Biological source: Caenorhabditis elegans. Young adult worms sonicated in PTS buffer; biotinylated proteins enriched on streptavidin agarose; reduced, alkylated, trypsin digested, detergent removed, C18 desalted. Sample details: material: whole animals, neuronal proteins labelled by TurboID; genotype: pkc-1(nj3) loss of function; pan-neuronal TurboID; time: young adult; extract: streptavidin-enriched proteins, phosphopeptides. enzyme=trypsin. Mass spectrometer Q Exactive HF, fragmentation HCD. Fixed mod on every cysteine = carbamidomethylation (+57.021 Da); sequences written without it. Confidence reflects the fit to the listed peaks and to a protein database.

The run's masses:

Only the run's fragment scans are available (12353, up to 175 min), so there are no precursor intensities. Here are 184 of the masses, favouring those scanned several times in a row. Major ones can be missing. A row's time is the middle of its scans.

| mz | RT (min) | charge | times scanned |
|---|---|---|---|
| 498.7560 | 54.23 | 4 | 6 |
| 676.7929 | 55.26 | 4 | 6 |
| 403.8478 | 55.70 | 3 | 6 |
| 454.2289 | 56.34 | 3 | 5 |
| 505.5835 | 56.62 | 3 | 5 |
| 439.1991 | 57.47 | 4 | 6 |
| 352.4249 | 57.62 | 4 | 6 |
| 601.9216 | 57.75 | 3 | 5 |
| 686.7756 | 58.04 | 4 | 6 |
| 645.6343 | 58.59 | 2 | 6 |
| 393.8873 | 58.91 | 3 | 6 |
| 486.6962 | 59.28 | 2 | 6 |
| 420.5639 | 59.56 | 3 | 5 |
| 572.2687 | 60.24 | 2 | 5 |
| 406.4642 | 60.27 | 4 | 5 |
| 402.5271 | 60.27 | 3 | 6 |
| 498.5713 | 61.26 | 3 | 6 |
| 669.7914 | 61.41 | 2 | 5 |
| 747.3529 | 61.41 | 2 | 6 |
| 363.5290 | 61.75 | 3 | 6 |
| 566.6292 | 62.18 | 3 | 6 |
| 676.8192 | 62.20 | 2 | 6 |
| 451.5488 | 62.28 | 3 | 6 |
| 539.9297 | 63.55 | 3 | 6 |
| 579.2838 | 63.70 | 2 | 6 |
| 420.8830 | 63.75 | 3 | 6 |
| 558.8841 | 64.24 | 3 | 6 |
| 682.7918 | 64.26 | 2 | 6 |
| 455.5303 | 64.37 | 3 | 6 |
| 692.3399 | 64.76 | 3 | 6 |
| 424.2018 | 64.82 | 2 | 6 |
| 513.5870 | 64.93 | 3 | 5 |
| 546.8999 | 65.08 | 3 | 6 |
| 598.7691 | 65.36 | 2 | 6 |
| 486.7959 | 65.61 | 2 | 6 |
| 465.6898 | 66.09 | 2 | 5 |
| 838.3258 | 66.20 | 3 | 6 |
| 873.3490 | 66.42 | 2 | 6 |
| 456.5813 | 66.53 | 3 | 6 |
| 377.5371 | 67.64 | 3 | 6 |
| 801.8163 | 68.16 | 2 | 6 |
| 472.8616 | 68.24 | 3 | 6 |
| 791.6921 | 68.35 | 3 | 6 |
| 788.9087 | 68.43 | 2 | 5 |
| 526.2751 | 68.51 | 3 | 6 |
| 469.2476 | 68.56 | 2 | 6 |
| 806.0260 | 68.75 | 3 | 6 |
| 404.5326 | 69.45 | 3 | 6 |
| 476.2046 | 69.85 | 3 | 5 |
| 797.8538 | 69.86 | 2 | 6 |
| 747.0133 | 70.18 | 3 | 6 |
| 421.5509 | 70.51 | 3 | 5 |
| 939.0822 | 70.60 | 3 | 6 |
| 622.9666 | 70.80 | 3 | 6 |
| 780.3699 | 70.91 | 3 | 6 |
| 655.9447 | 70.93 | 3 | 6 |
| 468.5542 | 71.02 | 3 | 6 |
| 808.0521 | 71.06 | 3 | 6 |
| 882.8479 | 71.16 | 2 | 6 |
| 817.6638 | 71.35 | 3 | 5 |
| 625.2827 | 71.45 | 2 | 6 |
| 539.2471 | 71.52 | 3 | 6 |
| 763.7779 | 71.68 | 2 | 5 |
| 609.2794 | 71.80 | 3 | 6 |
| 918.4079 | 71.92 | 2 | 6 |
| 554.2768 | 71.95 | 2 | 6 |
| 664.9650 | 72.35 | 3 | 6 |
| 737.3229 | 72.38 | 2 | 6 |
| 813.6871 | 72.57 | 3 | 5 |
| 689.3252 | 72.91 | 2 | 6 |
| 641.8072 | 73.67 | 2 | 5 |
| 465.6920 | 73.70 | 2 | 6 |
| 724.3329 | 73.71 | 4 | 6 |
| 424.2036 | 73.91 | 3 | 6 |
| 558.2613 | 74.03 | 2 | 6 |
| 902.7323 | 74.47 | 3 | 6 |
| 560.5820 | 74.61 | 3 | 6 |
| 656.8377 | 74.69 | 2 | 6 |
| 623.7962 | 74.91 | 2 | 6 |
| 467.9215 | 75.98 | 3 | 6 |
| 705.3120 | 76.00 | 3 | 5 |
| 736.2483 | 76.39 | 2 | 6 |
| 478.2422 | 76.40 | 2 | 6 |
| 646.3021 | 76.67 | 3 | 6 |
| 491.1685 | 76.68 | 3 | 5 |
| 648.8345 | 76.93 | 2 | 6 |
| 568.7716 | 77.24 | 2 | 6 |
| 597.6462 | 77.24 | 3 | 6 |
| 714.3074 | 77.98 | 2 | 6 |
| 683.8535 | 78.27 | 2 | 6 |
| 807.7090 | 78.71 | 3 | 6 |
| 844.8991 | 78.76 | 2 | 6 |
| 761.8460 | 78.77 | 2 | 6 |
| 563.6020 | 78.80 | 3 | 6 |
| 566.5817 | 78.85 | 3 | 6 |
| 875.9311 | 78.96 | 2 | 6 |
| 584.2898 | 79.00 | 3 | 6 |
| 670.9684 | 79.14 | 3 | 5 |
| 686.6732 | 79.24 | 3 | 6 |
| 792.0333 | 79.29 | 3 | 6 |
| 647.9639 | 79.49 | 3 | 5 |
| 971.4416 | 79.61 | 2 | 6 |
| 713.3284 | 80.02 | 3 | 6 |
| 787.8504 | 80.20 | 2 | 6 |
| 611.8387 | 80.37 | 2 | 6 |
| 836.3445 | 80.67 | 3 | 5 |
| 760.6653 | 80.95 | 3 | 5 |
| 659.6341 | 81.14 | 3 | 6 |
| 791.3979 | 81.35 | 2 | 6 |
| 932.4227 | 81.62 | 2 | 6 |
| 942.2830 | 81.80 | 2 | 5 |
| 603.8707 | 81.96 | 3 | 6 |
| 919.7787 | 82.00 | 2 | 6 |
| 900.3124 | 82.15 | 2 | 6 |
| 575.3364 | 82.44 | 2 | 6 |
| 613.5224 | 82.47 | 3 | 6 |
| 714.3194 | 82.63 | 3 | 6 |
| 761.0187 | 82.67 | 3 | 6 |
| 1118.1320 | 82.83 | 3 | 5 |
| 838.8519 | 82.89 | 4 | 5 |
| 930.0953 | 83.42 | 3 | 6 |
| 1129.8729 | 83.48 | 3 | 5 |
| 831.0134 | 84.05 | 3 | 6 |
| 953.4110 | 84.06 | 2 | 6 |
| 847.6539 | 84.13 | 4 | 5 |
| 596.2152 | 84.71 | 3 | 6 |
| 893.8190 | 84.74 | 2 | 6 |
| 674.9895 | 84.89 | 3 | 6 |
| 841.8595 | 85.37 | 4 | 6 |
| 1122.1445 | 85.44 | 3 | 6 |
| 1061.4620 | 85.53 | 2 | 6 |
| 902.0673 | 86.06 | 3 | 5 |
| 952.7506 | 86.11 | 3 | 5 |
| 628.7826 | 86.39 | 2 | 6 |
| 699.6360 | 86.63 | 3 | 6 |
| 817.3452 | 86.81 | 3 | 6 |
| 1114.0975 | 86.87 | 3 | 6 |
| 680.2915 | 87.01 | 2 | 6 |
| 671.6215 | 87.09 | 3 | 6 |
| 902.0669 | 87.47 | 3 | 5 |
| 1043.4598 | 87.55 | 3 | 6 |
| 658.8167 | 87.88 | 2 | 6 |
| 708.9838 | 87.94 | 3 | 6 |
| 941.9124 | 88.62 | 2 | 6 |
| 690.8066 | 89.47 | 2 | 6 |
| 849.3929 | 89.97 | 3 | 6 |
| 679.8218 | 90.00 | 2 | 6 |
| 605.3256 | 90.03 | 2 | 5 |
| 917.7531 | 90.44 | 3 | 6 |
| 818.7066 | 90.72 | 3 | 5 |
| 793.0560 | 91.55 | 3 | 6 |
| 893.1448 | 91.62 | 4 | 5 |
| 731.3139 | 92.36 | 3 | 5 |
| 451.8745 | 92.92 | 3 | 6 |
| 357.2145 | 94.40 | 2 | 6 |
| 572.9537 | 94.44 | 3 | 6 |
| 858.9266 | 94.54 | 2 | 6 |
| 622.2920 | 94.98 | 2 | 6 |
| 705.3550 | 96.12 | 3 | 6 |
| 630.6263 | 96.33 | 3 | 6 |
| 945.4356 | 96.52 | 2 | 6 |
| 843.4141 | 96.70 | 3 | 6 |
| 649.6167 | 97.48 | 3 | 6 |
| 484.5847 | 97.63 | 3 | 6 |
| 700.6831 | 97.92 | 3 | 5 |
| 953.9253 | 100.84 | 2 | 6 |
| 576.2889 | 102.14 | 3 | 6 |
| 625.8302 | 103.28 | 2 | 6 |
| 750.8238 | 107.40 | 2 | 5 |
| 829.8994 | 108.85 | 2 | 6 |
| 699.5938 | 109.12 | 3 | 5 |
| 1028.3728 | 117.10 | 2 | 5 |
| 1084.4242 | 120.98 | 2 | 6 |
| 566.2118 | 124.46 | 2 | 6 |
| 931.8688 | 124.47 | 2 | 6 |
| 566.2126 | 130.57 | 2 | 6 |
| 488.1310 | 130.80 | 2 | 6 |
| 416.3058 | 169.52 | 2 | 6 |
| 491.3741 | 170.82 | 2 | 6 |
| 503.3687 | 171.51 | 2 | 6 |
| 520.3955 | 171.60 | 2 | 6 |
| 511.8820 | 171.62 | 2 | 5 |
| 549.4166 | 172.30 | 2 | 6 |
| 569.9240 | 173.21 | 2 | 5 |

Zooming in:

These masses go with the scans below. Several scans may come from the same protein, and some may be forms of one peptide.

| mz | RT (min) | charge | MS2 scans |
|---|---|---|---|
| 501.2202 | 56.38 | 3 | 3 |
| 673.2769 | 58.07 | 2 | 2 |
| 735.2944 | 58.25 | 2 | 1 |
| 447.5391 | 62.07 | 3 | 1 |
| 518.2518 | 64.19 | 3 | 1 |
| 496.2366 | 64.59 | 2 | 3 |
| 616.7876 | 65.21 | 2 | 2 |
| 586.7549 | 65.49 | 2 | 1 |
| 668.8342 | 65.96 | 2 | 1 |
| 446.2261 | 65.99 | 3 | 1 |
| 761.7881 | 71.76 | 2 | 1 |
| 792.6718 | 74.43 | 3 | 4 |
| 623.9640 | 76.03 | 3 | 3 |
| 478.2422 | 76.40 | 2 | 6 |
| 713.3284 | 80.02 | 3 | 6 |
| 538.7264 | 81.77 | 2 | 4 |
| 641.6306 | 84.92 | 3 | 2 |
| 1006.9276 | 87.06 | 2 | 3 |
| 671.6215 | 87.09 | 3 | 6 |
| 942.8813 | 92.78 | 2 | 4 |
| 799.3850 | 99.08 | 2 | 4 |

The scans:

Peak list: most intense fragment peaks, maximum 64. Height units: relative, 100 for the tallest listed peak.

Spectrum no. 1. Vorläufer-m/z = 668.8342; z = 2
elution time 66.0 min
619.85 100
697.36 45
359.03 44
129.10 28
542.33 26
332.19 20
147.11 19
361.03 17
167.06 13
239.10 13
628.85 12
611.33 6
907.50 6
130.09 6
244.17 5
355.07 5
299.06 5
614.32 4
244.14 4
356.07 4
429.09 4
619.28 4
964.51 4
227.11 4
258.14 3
First choice: SREQLT[+79.9663]PLGQK
Match probability: 99%
From: Moesin/ezrin/radixin homolog 1 (frm-1, G5EEG8)
Ion assignments: [(619.85, "precursor-H3PO4++"), (697.36, "b6-H3PO4"), (129.10, "y1-H2O"), (542.33, "y5"), (332.19, "y3"), (147.11, "y1"), (907.50, "b8-H3PO4"), (130.09, "y1-NH3"), (614.32, "b5"), (244.14, "b2"), (964.51, "b9-H3PO4"), (227.11, "b2-NH3"), (258.14, "y2-NH3")]

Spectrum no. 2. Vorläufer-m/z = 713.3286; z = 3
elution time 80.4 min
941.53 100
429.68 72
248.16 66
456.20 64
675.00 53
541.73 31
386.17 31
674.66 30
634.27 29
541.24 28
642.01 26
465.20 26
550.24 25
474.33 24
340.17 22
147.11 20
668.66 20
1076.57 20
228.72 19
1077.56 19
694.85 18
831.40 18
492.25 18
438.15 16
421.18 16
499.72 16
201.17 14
First choice: NRS[+79.9663]PVHSAS[+79.9663]TPTGPDLLTK
Match probability: 45%
Close rivals: NRS[+79.9663]PVHSAST[+79.9663]PTGPDLLTK - 30%; NRS[+79.9663]PVHS[+79.9663]ASTPTGPDLLTK - 25%
The peaks do not settle the modification site.
From: Rab GTPase-activating protein tbc-11 (tbc-11, H2KZZ6)
Ion assignments for the first candidate: [(941.53, "y9"), (429.68, "b7++"), (248.16, "y2"), (456.20, "b8-H2O++"), (386.17, "b6++"), (634.27, "b5"), (465.20, "b8++"), (550.24, "b10-H3PO4++"), (474.33, "y4"), (340.17, "b3-H3PO4"), (147.11, "y1"), (438.15, "b3"), (499.72, "b9-H3PO4++")]

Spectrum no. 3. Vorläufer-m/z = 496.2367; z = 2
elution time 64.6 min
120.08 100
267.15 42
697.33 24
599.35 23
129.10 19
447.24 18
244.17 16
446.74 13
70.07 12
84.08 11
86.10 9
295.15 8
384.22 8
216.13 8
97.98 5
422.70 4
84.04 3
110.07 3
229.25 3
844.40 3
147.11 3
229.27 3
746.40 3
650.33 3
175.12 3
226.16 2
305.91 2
First choice: FFSKAS[+79.9663]PK
Match probability: 95%
From: Moesin/ezrin/radixin homolog 1 (frm-1, G5EEG8)
Ion assignments: [(120.08, "F immonium"), (267.15, "a2"), (697.33, "y6"), (599.35, "y6-H3PO4"), (129.10, "y1-H2O"), (447.24, "precursor-H3PO4++"), (244.17, "y2"), (70.07, "P immonium"), (84.08, "K-NH3 immonium"), (295.15, "b2"), (384.22, "y4-H3PO4"), (216.13, "internal SK"), (422.70, "y7++"), (844.40, "y7"), (147.11, "y1"), (650.33, "b6-H3PO4"), (226.16, "y2-H2O")]

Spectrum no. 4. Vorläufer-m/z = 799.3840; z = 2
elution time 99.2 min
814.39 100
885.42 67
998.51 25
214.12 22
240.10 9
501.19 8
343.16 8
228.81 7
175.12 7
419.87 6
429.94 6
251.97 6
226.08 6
First choice: VNEQELAPY[+79.9663]LVSR
Match probability: 90%
Close rivals: VNEQELAPYLVS[+79.9663]R - 5%
The peaks do not settle the modification site.
From: Serine/threonine-protein kinase PRP4 homolog (prpf-4, Q19727)
Ion assignments for the first candidate: [(814.39, "y6"), (885.42, "y7"), (998.51, "y8"), (214.12, "b2"), (501.19, "internal NEQE"), (343.16, "b3"), (175.12, "y1")]

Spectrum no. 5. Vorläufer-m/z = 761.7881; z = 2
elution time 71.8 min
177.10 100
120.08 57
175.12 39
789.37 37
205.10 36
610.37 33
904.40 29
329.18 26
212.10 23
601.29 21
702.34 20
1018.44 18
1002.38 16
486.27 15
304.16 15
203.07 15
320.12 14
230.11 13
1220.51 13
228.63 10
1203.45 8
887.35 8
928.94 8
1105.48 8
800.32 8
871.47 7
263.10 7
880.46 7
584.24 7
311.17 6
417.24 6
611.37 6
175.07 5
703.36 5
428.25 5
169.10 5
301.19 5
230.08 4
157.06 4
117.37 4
First choice: GFDSNDSTDS[+79.9663]LER
Match probability: 99%
From: GPS domain-containing protein (fmil-1, U4PMB9)
Ion assignments: [(177.10, "a2"), (120.08, "F immonium"), (175.12, "y1"), (789.37, "y7-H3PO4"), (205.10, "b2"), (904.40, "y8-H3PO4"), (601.29, "y5-H3PO4"), (702.34, "y6-H3PO4"), (1018.44, "y9-H3PO4"), (1002.38, "y8"), (486.27, "y4-H3PO4"), (304.16, "y2"), (203.07, "internal DS"), (320.12, "b3"), (1220.51, "y11-H3PO4"), (1203.45, "y10"), (887.35, "y7"), (1105.48, "y10-H3PO4"), (800.32, "y6"), (263.10, "internal FD"), (584.24, "y4"), (417.24, "y3"), (175.07, "internal DS-CO"), (230.08, "internal ND")]

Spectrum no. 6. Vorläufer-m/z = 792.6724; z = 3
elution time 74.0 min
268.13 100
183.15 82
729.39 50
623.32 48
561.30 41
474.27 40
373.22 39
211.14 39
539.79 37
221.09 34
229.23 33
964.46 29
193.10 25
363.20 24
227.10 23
First choice: no reliable match

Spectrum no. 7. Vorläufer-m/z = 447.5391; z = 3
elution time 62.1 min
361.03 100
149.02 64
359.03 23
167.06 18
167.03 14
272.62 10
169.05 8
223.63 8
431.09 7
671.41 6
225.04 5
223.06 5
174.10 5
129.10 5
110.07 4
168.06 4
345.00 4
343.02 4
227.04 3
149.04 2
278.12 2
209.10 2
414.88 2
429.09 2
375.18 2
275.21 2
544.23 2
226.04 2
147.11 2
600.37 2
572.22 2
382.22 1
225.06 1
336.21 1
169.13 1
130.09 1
First choice: HAS[+79.9663]PVAT[+79.9663]LEKK
Match probability: 90%
From: Moesin/ezrin/radixin homolog 1 (frm-1, G5EEG8)
Ion assignments: [(671.41, "y6-H3PO4"), (129.10, "y1-H2O"), (110.07, "H immonium"), (278.12, "b3-H3PO4"), (209.10, "b2"), (414.88, "precursor-H3PO4+++"), (375.18, "b4-H3PO4"), (275.21, "y2"), (544.23, "a5"), (147.11, "y1"), (600.37, "y5-H3PO4"), (572.22, "b5"), (336.21, "y6-H3PO4++"), (130.09, "y1-NH3")]

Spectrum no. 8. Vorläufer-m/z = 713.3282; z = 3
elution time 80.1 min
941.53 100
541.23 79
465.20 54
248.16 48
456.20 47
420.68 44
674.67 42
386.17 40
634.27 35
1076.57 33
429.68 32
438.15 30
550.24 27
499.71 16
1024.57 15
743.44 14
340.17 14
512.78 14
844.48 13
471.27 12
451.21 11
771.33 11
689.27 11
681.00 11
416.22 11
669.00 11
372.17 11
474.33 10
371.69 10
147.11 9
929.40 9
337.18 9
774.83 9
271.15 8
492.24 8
First choice: NRS[+79.9663]PVHSAST[+79.9663]PTGPDLLTK
Match probability: 60%
Close rivals: NRS[+79.9663]PVHSAS[+79.9663]TPTGPDLLTK - 30%; NRS[+79.9663]PVHS[+79.9663]ASTPTGPDLLTK - 5%
The peaks do not settle the modification site.
From: Rab GTPase-activating protein tbc-11 (tbc-11, H2KZZ6)
Ion assignments for the first candidate: [(941.53, "y9"), (465.20, "b8++"), (248.16, "y2"), (456.20, "b8-H2O++"), (420.68, "b7-H2O++"), (386.17, "b6++"), (634.27, "b5"), (429.68, "b7++"), (438.15, "b3"), (550.24, "b10-H3PO4++"), (499.71, "b9-H2O++"), (1024.57, "y10-H3PO4"), (743.44, "y7"), (340.17, "b3-H3PO4"), (512.78, "y10-H3PO4++"), (844.48, "y8"), (471.27, "y9++"), (771.33, "b6"), (689.27, "b12-H2O++"), (416.22, "b8-H3PO4++"), (474.33, "y4"), (147.11, "y1"), (929.40, "b8"), (337.18, "b6-H3PO4++"), (271.15, "b2")]

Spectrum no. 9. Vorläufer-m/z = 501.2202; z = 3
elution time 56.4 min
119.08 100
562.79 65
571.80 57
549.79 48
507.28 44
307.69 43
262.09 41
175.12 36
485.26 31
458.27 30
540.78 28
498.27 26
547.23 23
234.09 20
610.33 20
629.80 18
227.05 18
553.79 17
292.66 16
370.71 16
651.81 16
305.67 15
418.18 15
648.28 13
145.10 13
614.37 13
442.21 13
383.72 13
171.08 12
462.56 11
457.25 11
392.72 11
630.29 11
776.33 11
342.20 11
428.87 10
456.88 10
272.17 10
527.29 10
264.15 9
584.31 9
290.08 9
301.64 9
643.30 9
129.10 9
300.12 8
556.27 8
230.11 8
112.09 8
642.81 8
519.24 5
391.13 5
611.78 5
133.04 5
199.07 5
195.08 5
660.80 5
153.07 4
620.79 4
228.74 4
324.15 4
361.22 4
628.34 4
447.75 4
First choice: TCETQT[+79.9663]SPSVRR
Match probability: 90%
From: WW domain-containing protein (CELE_Y92H12BM.1, G4SNJ8)
Ion assignments: [(571.80, "y10-H3PO4++"), (507.28, "y9-H3PO4++"), (307.69, "y5++"), (262.09, "b2"), (175.12, "y1"), (234.09, "a2"), (651.81, "y11-H3PO4++"), (614.37, "y5"), (392.72, "y7-H3PO4++"), (342.20, "y6-H2O++"), (556.27, "y9++"), (112.09, "R-NH3 immonium"), (391.13, "b3"), (611.78, "y10-H2O++"), (133.04, "C(cam) immonium"), (620.79, "y10++")]

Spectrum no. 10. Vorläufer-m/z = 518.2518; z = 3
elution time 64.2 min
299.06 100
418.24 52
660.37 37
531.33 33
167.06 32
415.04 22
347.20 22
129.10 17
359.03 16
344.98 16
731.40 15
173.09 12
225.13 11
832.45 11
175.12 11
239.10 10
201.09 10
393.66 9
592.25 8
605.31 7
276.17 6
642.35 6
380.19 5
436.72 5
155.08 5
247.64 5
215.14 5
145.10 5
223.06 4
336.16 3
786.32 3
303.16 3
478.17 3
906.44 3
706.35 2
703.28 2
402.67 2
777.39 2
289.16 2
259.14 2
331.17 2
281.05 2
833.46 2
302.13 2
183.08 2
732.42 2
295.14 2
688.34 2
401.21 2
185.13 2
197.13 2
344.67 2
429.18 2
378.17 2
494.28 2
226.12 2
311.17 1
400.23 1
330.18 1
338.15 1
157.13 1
First choice: EAKS[+79.9663]PQTAEIAATR
Match probability: 99%
From: Signal recognition particle subunit SRP72 (srpa-72, P91240)
Ion assignments: [(418.24, "y4"), (660.37, "y6"), (531.33, "y5"), (347.20, "y3"), (731.40, "y7"), (173.09, "a2"), (832.45, "y8"), (175.12, "y1"), (201.09, "b2"), (276.17, "y2"), (642.35, "y6-H2O"), (478.17, "b4-H2O"), (703.28, "b6-H2O"), (402.67, "b7-H2O++"), (259.14, "y2-NH3"), (302.13, "internal TAE"), (183.08, "b2-H2O"), (401.21, "y4-NH3"), (185.13, "internal IA"), (226.12, "internal PQ"), (311.17, "b3-H2O"), (400.23, "y4-H2O"), (330.18, "y3-NH3"), (157.13, "internal IA-CO")]

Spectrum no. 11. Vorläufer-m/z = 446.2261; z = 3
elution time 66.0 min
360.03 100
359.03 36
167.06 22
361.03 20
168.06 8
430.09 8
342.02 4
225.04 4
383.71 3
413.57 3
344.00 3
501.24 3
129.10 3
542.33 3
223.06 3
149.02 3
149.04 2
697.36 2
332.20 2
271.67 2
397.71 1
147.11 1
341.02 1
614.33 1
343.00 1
Same neutral mass as scan 1, at another charge and at about the same time. Shared peaks include scan 1's b5, y1, y3 and y5.
First choice: SREQLT[+79.9663]PLGQK
Match probability: 90%
From: Moesin/ezrin/radixin homolog 1 (frm-1, G5EEG8)
Ion assignments: [(413.57, "precursor-H3PO4+++"), (501.24, "b4"), (129.10, "y1-H2O"), (542.33, "y5"), (697.36, "b6-H3PO4"), (332.20, "y3"), (271.67, "y5++"), (397.71, "b7-H3PO4++"), (147.11, "y1"), (614.33, "b5")]

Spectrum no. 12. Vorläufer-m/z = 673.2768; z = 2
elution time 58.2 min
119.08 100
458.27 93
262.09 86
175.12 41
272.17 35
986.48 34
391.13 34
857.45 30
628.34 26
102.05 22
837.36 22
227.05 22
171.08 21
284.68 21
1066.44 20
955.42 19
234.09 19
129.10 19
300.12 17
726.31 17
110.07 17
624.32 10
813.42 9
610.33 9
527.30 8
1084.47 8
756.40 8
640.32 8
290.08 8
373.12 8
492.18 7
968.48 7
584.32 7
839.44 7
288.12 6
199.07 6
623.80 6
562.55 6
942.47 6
Compared with scan 9, the neutral mass is about 156.10 Da lighter. Recurring here: that scan's b2, b3 and y1. Shifted by that mass: that scan's y5 to 458.27 (y4 here).
First choice: TCETQTS[+79.9663]PSVR
Match probability: 95%
From: WW domain-containing protein (CELE_Y92H12BM.1, G4SNJ8)
Ion assignments: [(458.27, "y4"), (262.09, "b2"), (175.12, "y1"), (986.48, "y9-H3PO4"), (391.13, "b3"), (857.45, "y8-H3PO4"), (628.34, "y6-H3PO4"), (102.05, "E immonium"), (837.36, "y7-NH3"), (1066.44, "y9-H2O"), (955.42, "y8"), (234.09, "a2"), (726.31, "y6"), (527.30, "y5-H3PO4"), (1084.47, "y9"), (756.40, "y7-H3PO4"), (290.08, "internal CE"), (373.12, "b3-H2O"), (492.18, "b4")]

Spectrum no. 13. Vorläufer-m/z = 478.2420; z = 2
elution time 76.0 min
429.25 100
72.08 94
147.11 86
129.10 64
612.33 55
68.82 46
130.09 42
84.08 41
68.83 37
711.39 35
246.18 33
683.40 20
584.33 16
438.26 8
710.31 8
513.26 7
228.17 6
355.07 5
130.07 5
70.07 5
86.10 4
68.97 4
First choice: none found

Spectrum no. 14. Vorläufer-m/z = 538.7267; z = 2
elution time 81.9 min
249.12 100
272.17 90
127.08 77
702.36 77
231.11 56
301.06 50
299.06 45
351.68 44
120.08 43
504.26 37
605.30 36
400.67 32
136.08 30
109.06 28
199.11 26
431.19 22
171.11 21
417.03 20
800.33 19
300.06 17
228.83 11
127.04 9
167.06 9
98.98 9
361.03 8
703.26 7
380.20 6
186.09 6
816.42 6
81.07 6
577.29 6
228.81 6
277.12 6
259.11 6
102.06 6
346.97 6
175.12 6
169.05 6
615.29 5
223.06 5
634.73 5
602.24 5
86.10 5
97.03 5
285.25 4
First choice: EFPTYS[+79.9663]PR
Match probability: 95%
From: Moesin/ezrin/radixin homolog 1 (frm-1, G5EEG8)
Ion assignments: [(249.12, "a2"), (272.17, "y2"), (702.36, "y6-H3PO4"), (351.68, "y6-H3PO4++"), (120.08, "F immonium"), (504.26, "y4-H3PO4"), (605.30, "y5-H3PO4"), (400.67, "y6++"), (136.08, "Y immonium"), (199.11, "internal PT"), (171.11, "internal PT-CO"), (800.33, "y6"), (277.12, "b2"), (259.11, "b2-H2O"), (102.06, "a1"), (175.12, "y1"), (602.24, "y4")]

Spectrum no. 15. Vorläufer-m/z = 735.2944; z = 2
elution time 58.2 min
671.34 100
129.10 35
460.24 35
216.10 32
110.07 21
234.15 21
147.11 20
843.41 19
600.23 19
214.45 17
First choice: TNT[+79.9663]DDATPNPESK
Match probability: 90%
Close rivals: TNTDDAT[+79.9663]PNPESK - 5%
The peaks do not settle the modification site.
From: C2 domain-containing protein (snt-7, Q22372)
Ion assignments for the first candidate: [(671.34, "y6"), (129.10, "y1-H2O"), (460.24, "y4"), (216.10, "b2"), (234.15, "y2"), (147.11, "y1"), (843.41, "y8"), (600.23, "b6-H3PO4")]

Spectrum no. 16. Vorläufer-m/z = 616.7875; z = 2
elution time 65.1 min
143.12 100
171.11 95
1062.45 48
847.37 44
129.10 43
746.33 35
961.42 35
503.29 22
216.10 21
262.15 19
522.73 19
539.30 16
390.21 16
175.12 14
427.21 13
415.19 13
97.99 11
First choice: AVTNTY[+79.9663]LQSR
Match probability: 99%
From: Homeodomain-interacting protein kinase 1 (hpk-1, Q8MQ70)
Ion assignments: [(143.12, "a2"), (171.11, "b2"), (1062.45, "y8"), (847.37, "y6"), (746.33, "y5"), (961.42, "y7"), (503.29, "y4"), (216.10, "internal TN"), (262.15, "y2"), (522.73, "y8-H2O++"), (390.21, "y3"), (175.12, "y1"), (415.19, "y6-H2O++")]

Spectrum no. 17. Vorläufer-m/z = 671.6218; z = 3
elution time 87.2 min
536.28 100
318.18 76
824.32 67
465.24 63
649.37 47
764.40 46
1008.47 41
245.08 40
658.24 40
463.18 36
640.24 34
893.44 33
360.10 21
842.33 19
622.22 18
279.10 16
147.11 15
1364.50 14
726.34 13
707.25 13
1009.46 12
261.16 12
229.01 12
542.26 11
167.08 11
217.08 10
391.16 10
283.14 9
First choice: KSSTSS[+79.9663]PSYDEDIAFGNK
Match probability: 30%
Close rivals: KS[+79.9663]STSSPSYDEDIAFGNK - 30%; KSS[+79.9663]TSSPSYDEDIAFGNK - 20%; KSST[+79.9663]SSPSYDEDIAFGNK - 15%
The peaks do not settle the modification site.
From: Oxidation resistance protein 1 (lmd-3, H2L003)
Ion assignments for the first candidate: [(536.28, "y5"), (318.18, "y3"), (824.32, "b8-H2O"), (465.24, "y4"), (649.37, "y6"), (764.40, "y7"), (1008.47, "y9"), (245.08, "internal DE"), (658.24, "b6"), (463.18, "internal PSYD"), (640.24, "b6-H2O"), (893.44, "y8"), (360.10, "internal DED"), (842.33, "b8"), (279.10, "internal YD"), (147.11, "y1"), (1364.50, "b12"), (707.25, "internal PSYDED"), (261.16, "y2"), (217.08, "internal DE-CO")]

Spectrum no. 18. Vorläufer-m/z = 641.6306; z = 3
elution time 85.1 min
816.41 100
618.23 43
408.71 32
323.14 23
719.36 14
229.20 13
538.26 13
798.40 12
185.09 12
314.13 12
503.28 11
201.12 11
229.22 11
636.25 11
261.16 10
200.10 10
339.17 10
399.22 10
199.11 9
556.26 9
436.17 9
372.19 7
First choice: AQS[+79.9663]PATPSSSLPTDIENK
Match probability: 75%
Close rivals: AQSPAT[+79.9663]PSSSLPTDIENK - 10%
The peaks do not settle the modification site.
From: Poly(U)-binding-splicing factor rnp-6 (rnp-6, Q9N3S4)
Ion assignments for the first candidate: [(816.41, "y7"), (618.23, "b6-H2O"), (408.71, "y7++"), (719.36, "y6"), (538.26, "b6-H3PO4"), (798.40, "y7-H2O"), (185.09, "internal PS"), (314.13, "internal PTD"), (503.28, "y4"), (201.12, "internal SL"), (636.25, "b6"), (261.16, "y2"), (200.10, "b2"), (399.22, "internal SLPT"), (199.11, "internal TP"), (372.19, "y3-H2O")]

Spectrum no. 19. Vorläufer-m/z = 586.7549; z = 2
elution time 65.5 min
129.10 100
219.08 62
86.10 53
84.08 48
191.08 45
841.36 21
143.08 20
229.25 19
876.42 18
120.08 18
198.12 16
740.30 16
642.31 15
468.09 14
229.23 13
First choice: SMITGSGAGS[+79.9663]PK
Match probability: 70%
Close rivals: SMITGS[+79.9663]GAGSPK - 20%
The peaks do not settle the modification site.
From: RRM domain-containing protein (etr-1, A0A0K3AUP0)
Ion assignments for the first candidate: [(129.10, "y1-H2O"), (219.08, "b2"), (86.10, "L/I immonium"), (84.08, "K-NH3 immonium"), (191.08, "a2"), (841.36, "y9"), (740.30, "y8"), (642.31, "y8-H3PO4")]

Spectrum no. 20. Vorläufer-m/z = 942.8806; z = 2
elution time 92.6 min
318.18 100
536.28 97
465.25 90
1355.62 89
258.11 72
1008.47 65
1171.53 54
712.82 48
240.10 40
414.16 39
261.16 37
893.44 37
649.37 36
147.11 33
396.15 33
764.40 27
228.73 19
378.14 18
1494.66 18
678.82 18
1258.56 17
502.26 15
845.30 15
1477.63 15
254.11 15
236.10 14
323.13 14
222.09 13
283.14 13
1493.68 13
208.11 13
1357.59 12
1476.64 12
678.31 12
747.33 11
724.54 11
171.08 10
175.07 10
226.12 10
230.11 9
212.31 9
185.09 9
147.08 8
First choice: SSTSS[+79.9663]PSYDEDIAFGNK
Match probability: 85%
Close rivals: SST[+79.9663]SSPSYDEDIAFGNK - 5%
The peaks do not settle the modification site.
From: Oxidation resistance protein 1 (lmd-3, H2L003)
Ion assignments for the first candidate: [(318.18, "y3"), (536.28, "y5"), (465.25, "y4"), (1355.62, "y12"), (258.11, "b3-H2O"), (1008.47, "y9"), (1171.53, "y10"), (712.82, "y13-H3PO4++"), (261.16, "y2"), (893.44, "y8"), (649.37, "y6"), (147.11, "y1"), (764.40, "y7"), (678.82, "y12++ isotope"), (1258.56, "y11"), (678.31, "y12++"), (175.07, "b2"), (185.09, "internal PS"), (147.08, "a2")]

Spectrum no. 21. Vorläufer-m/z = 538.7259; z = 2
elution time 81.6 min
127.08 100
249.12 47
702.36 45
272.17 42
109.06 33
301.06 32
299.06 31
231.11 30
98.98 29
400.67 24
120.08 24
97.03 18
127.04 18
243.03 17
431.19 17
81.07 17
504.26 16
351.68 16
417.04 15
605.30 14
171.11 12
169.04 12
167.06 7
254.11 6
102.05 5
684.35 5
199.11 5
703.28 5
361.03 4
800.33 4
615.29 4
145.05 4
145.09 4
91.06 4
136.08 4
Same precursor as scan 14 and at about the same time. Shared peaks include that scan's y2, y6 and y6++.
First choice: EFPTYS[+79.9663]PR
Match probability: 95%
From: Moesin/ezrin/radixin homolog 1 (frm-1, G5EEG8)
Ion assignments: [(249.12, "a2"), (702.36, "y6-H3PO4"), (272.17, "y2"), (400.67, "y6++"), (120.08, "F immonium"), (504.26, "y4-H3PO4"), (351.68, "y6-H3PO4++"), (605.30, "y5-H3PO4"), (102.05, "a1"), (703.28, "y5"), (800.33, "y6"), (136.08, "Y immonium")]

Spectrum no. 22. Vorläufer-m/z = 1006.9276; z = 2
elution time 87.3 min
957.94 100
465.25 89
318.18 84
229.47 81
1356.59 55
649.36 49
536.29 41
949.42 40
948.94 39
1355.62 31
First choice: KSSTSS[+79.9663]PSYDEDIAFGNK
Match probability: 40%
Close rivals: KS[+79.9663]STSSPSYDEDIAFGNK - 15%; KSSTS[+79.9663]SPSYDEDIAFGNK - 15%; KSS[+79.9663]TSSPSYDEDIAFGNK - 10%
The peaks do not settle the modification site.
From: Oxidation resistance protein 1 (lmd-3, H2L003), if the peptide is right
Ion assignments for the first candidate: [(957.94, "precursor-H3PO4++"), (465.25, "y4"), (318.18, "y3"), (649.36, "y6"), (536.29, "y5"), (1355.62, "y12")]

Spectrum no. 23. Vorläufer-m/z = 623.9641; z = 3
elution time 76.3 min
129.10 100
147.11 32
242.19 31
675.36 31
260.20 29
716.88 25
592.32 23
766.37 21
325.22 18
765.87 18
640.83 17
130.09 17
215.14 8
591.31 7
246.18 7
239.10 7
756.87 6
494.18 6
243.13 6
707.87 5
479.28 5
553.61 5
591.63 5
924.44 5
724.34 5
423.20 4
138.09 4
First choice: IKT[+79.9663]PS[+79.9663]PERVEPSEIK
Match probability: 90%
From: Moesin/ezrin/radixin homolog 1 (frm-1, G5EEG8)
Ion assignments: [(129.10, "y1-H2O"), (147.11, "y1"), (242.19, "b2"), (675.36, "y12-H3PO4++"), (260.20, "y2"), (592.32, "y10++"), (766.37, "y13-H3PO4++ isotope"), (325.22, "b3-H3PO4"), (765.87, "y13-H3PO4++"), (130.09, "y1-NH3"), (215.14, "internal EI-CO"), (591.31, "precursor-H3PO4+++"), (756.87, "b13-H3PO4++"), (243.13, "internal EI"), (479.28, "y8++"), (724.34, "y12++"), (423.20, "b3")]

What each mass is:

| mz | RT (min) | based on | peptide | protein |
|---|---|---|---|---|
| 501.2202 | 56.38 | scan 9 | TCETQT[+79.9663]SPSVRR | WW domain-containing protein (G4SNJ8) |
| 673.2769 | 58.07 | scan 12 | TCETQTS[+79.9663]PSVR | WW domain-containing protein (G4SNJ8) |
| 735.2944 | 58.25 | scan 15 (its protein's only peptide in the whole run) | TNT[+79.9663]DDATPNPESK (site uncertain) | snt-7 (rests on one peptide) |
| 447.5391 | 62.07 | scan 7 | HAS[+79.9663]PVAT[+79.9663]LEKK | frm-1 |
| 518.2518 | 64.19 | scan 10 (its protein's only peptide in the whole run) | EAKS[+79.9663]PQTAEIAATR | srpa-72 (rests on one peptide) |
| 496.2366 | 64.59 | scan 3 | FFSKAS[+79.9663]PK | frm-1 |
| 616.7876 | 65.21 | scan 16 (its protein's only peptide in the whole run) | AVTNTY[+79.9663]LQSR | hpk-1 (rests on one peptide) |
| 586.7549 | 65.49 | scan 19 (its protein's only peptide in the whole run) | SMITGSGAGS[+79.9663]PK (site uncertain) | etr-1 (rests on one peptide) |
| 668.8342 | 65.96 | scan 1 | SREQLT[+79.9663]PLGQK | frm-1 |
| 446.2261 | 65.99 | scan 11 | SREQLT[+79.9663]PLGQK | frm-1 |
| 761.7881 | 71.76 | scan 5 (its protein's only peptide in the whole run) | GFDSNDSTDS[+79.9663]LER | fmil-1 (rests on one peptide) |
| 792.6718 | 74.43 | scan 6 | not assigned | - |
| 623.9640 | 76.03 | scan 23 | IKT[+79.9663]PS[+79.9663]PERVEPSEIK | frm-1 |
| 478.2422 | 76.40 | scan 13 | not assigned | - |
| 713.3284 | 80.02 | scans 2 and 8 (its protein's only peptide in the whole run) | NRS[+79.9663]PVHSAST[+79.9663]PTGPDLLTK (site uncertain) | tbc-11 (rests on one peptide) |
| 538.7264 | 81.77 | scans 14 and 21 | EFPTYS[+79.9663]PR | frm-1 |
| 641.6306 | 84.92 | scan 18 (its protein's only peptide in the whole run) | AQS[+79.9663]PATPSSSLPTDIENK (site uncertain) | rnp-6 (rests on one peptide) |
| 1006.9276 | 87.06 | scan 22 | KSSTSS[+79.9663]PSYDEDIAFGNK (only a guess) | lmd-3, if the peptide is right |
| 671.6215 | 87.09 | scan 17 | KSSTSS[+79.9663]PSYDEDIAFGNK (site uncertain) | lmd-3 |
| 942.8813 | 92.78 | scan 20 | SSTSS[+79.9663]PSYDEDIAFGNK (site uncertain) | lmd-3 |
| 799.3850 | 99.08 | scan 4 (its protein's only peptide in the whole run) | VNEQELAPY[+79.9663]LVSR (site uncertain) | prpf-4 (rests on one peptide) |

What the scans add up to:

- Scans 1, 3, 7, 11, 14, 21 and 23: 5 peptides of Moesin/ezrin/radixin homolog 1 (frm-1, G5EEG8). These scans cover residues 1345-1355, 3387-3401, 3800-3807, 3840-3847 and 4513-4523 of its 4648 residues.
- Scans 9 and 12: 2 peptides of WW domain-containing protein (CELE_Y92H12BM.1, G4SNJ8). These scans cover residues 125-136 of its 186 residues.
- Scans 17 and 20: 2 peptides of Oxidation resistance protein 1 (lmd-3, H2L003). These scans cover residues 537-554 of its 840 residues. Scan 22 may belong here too.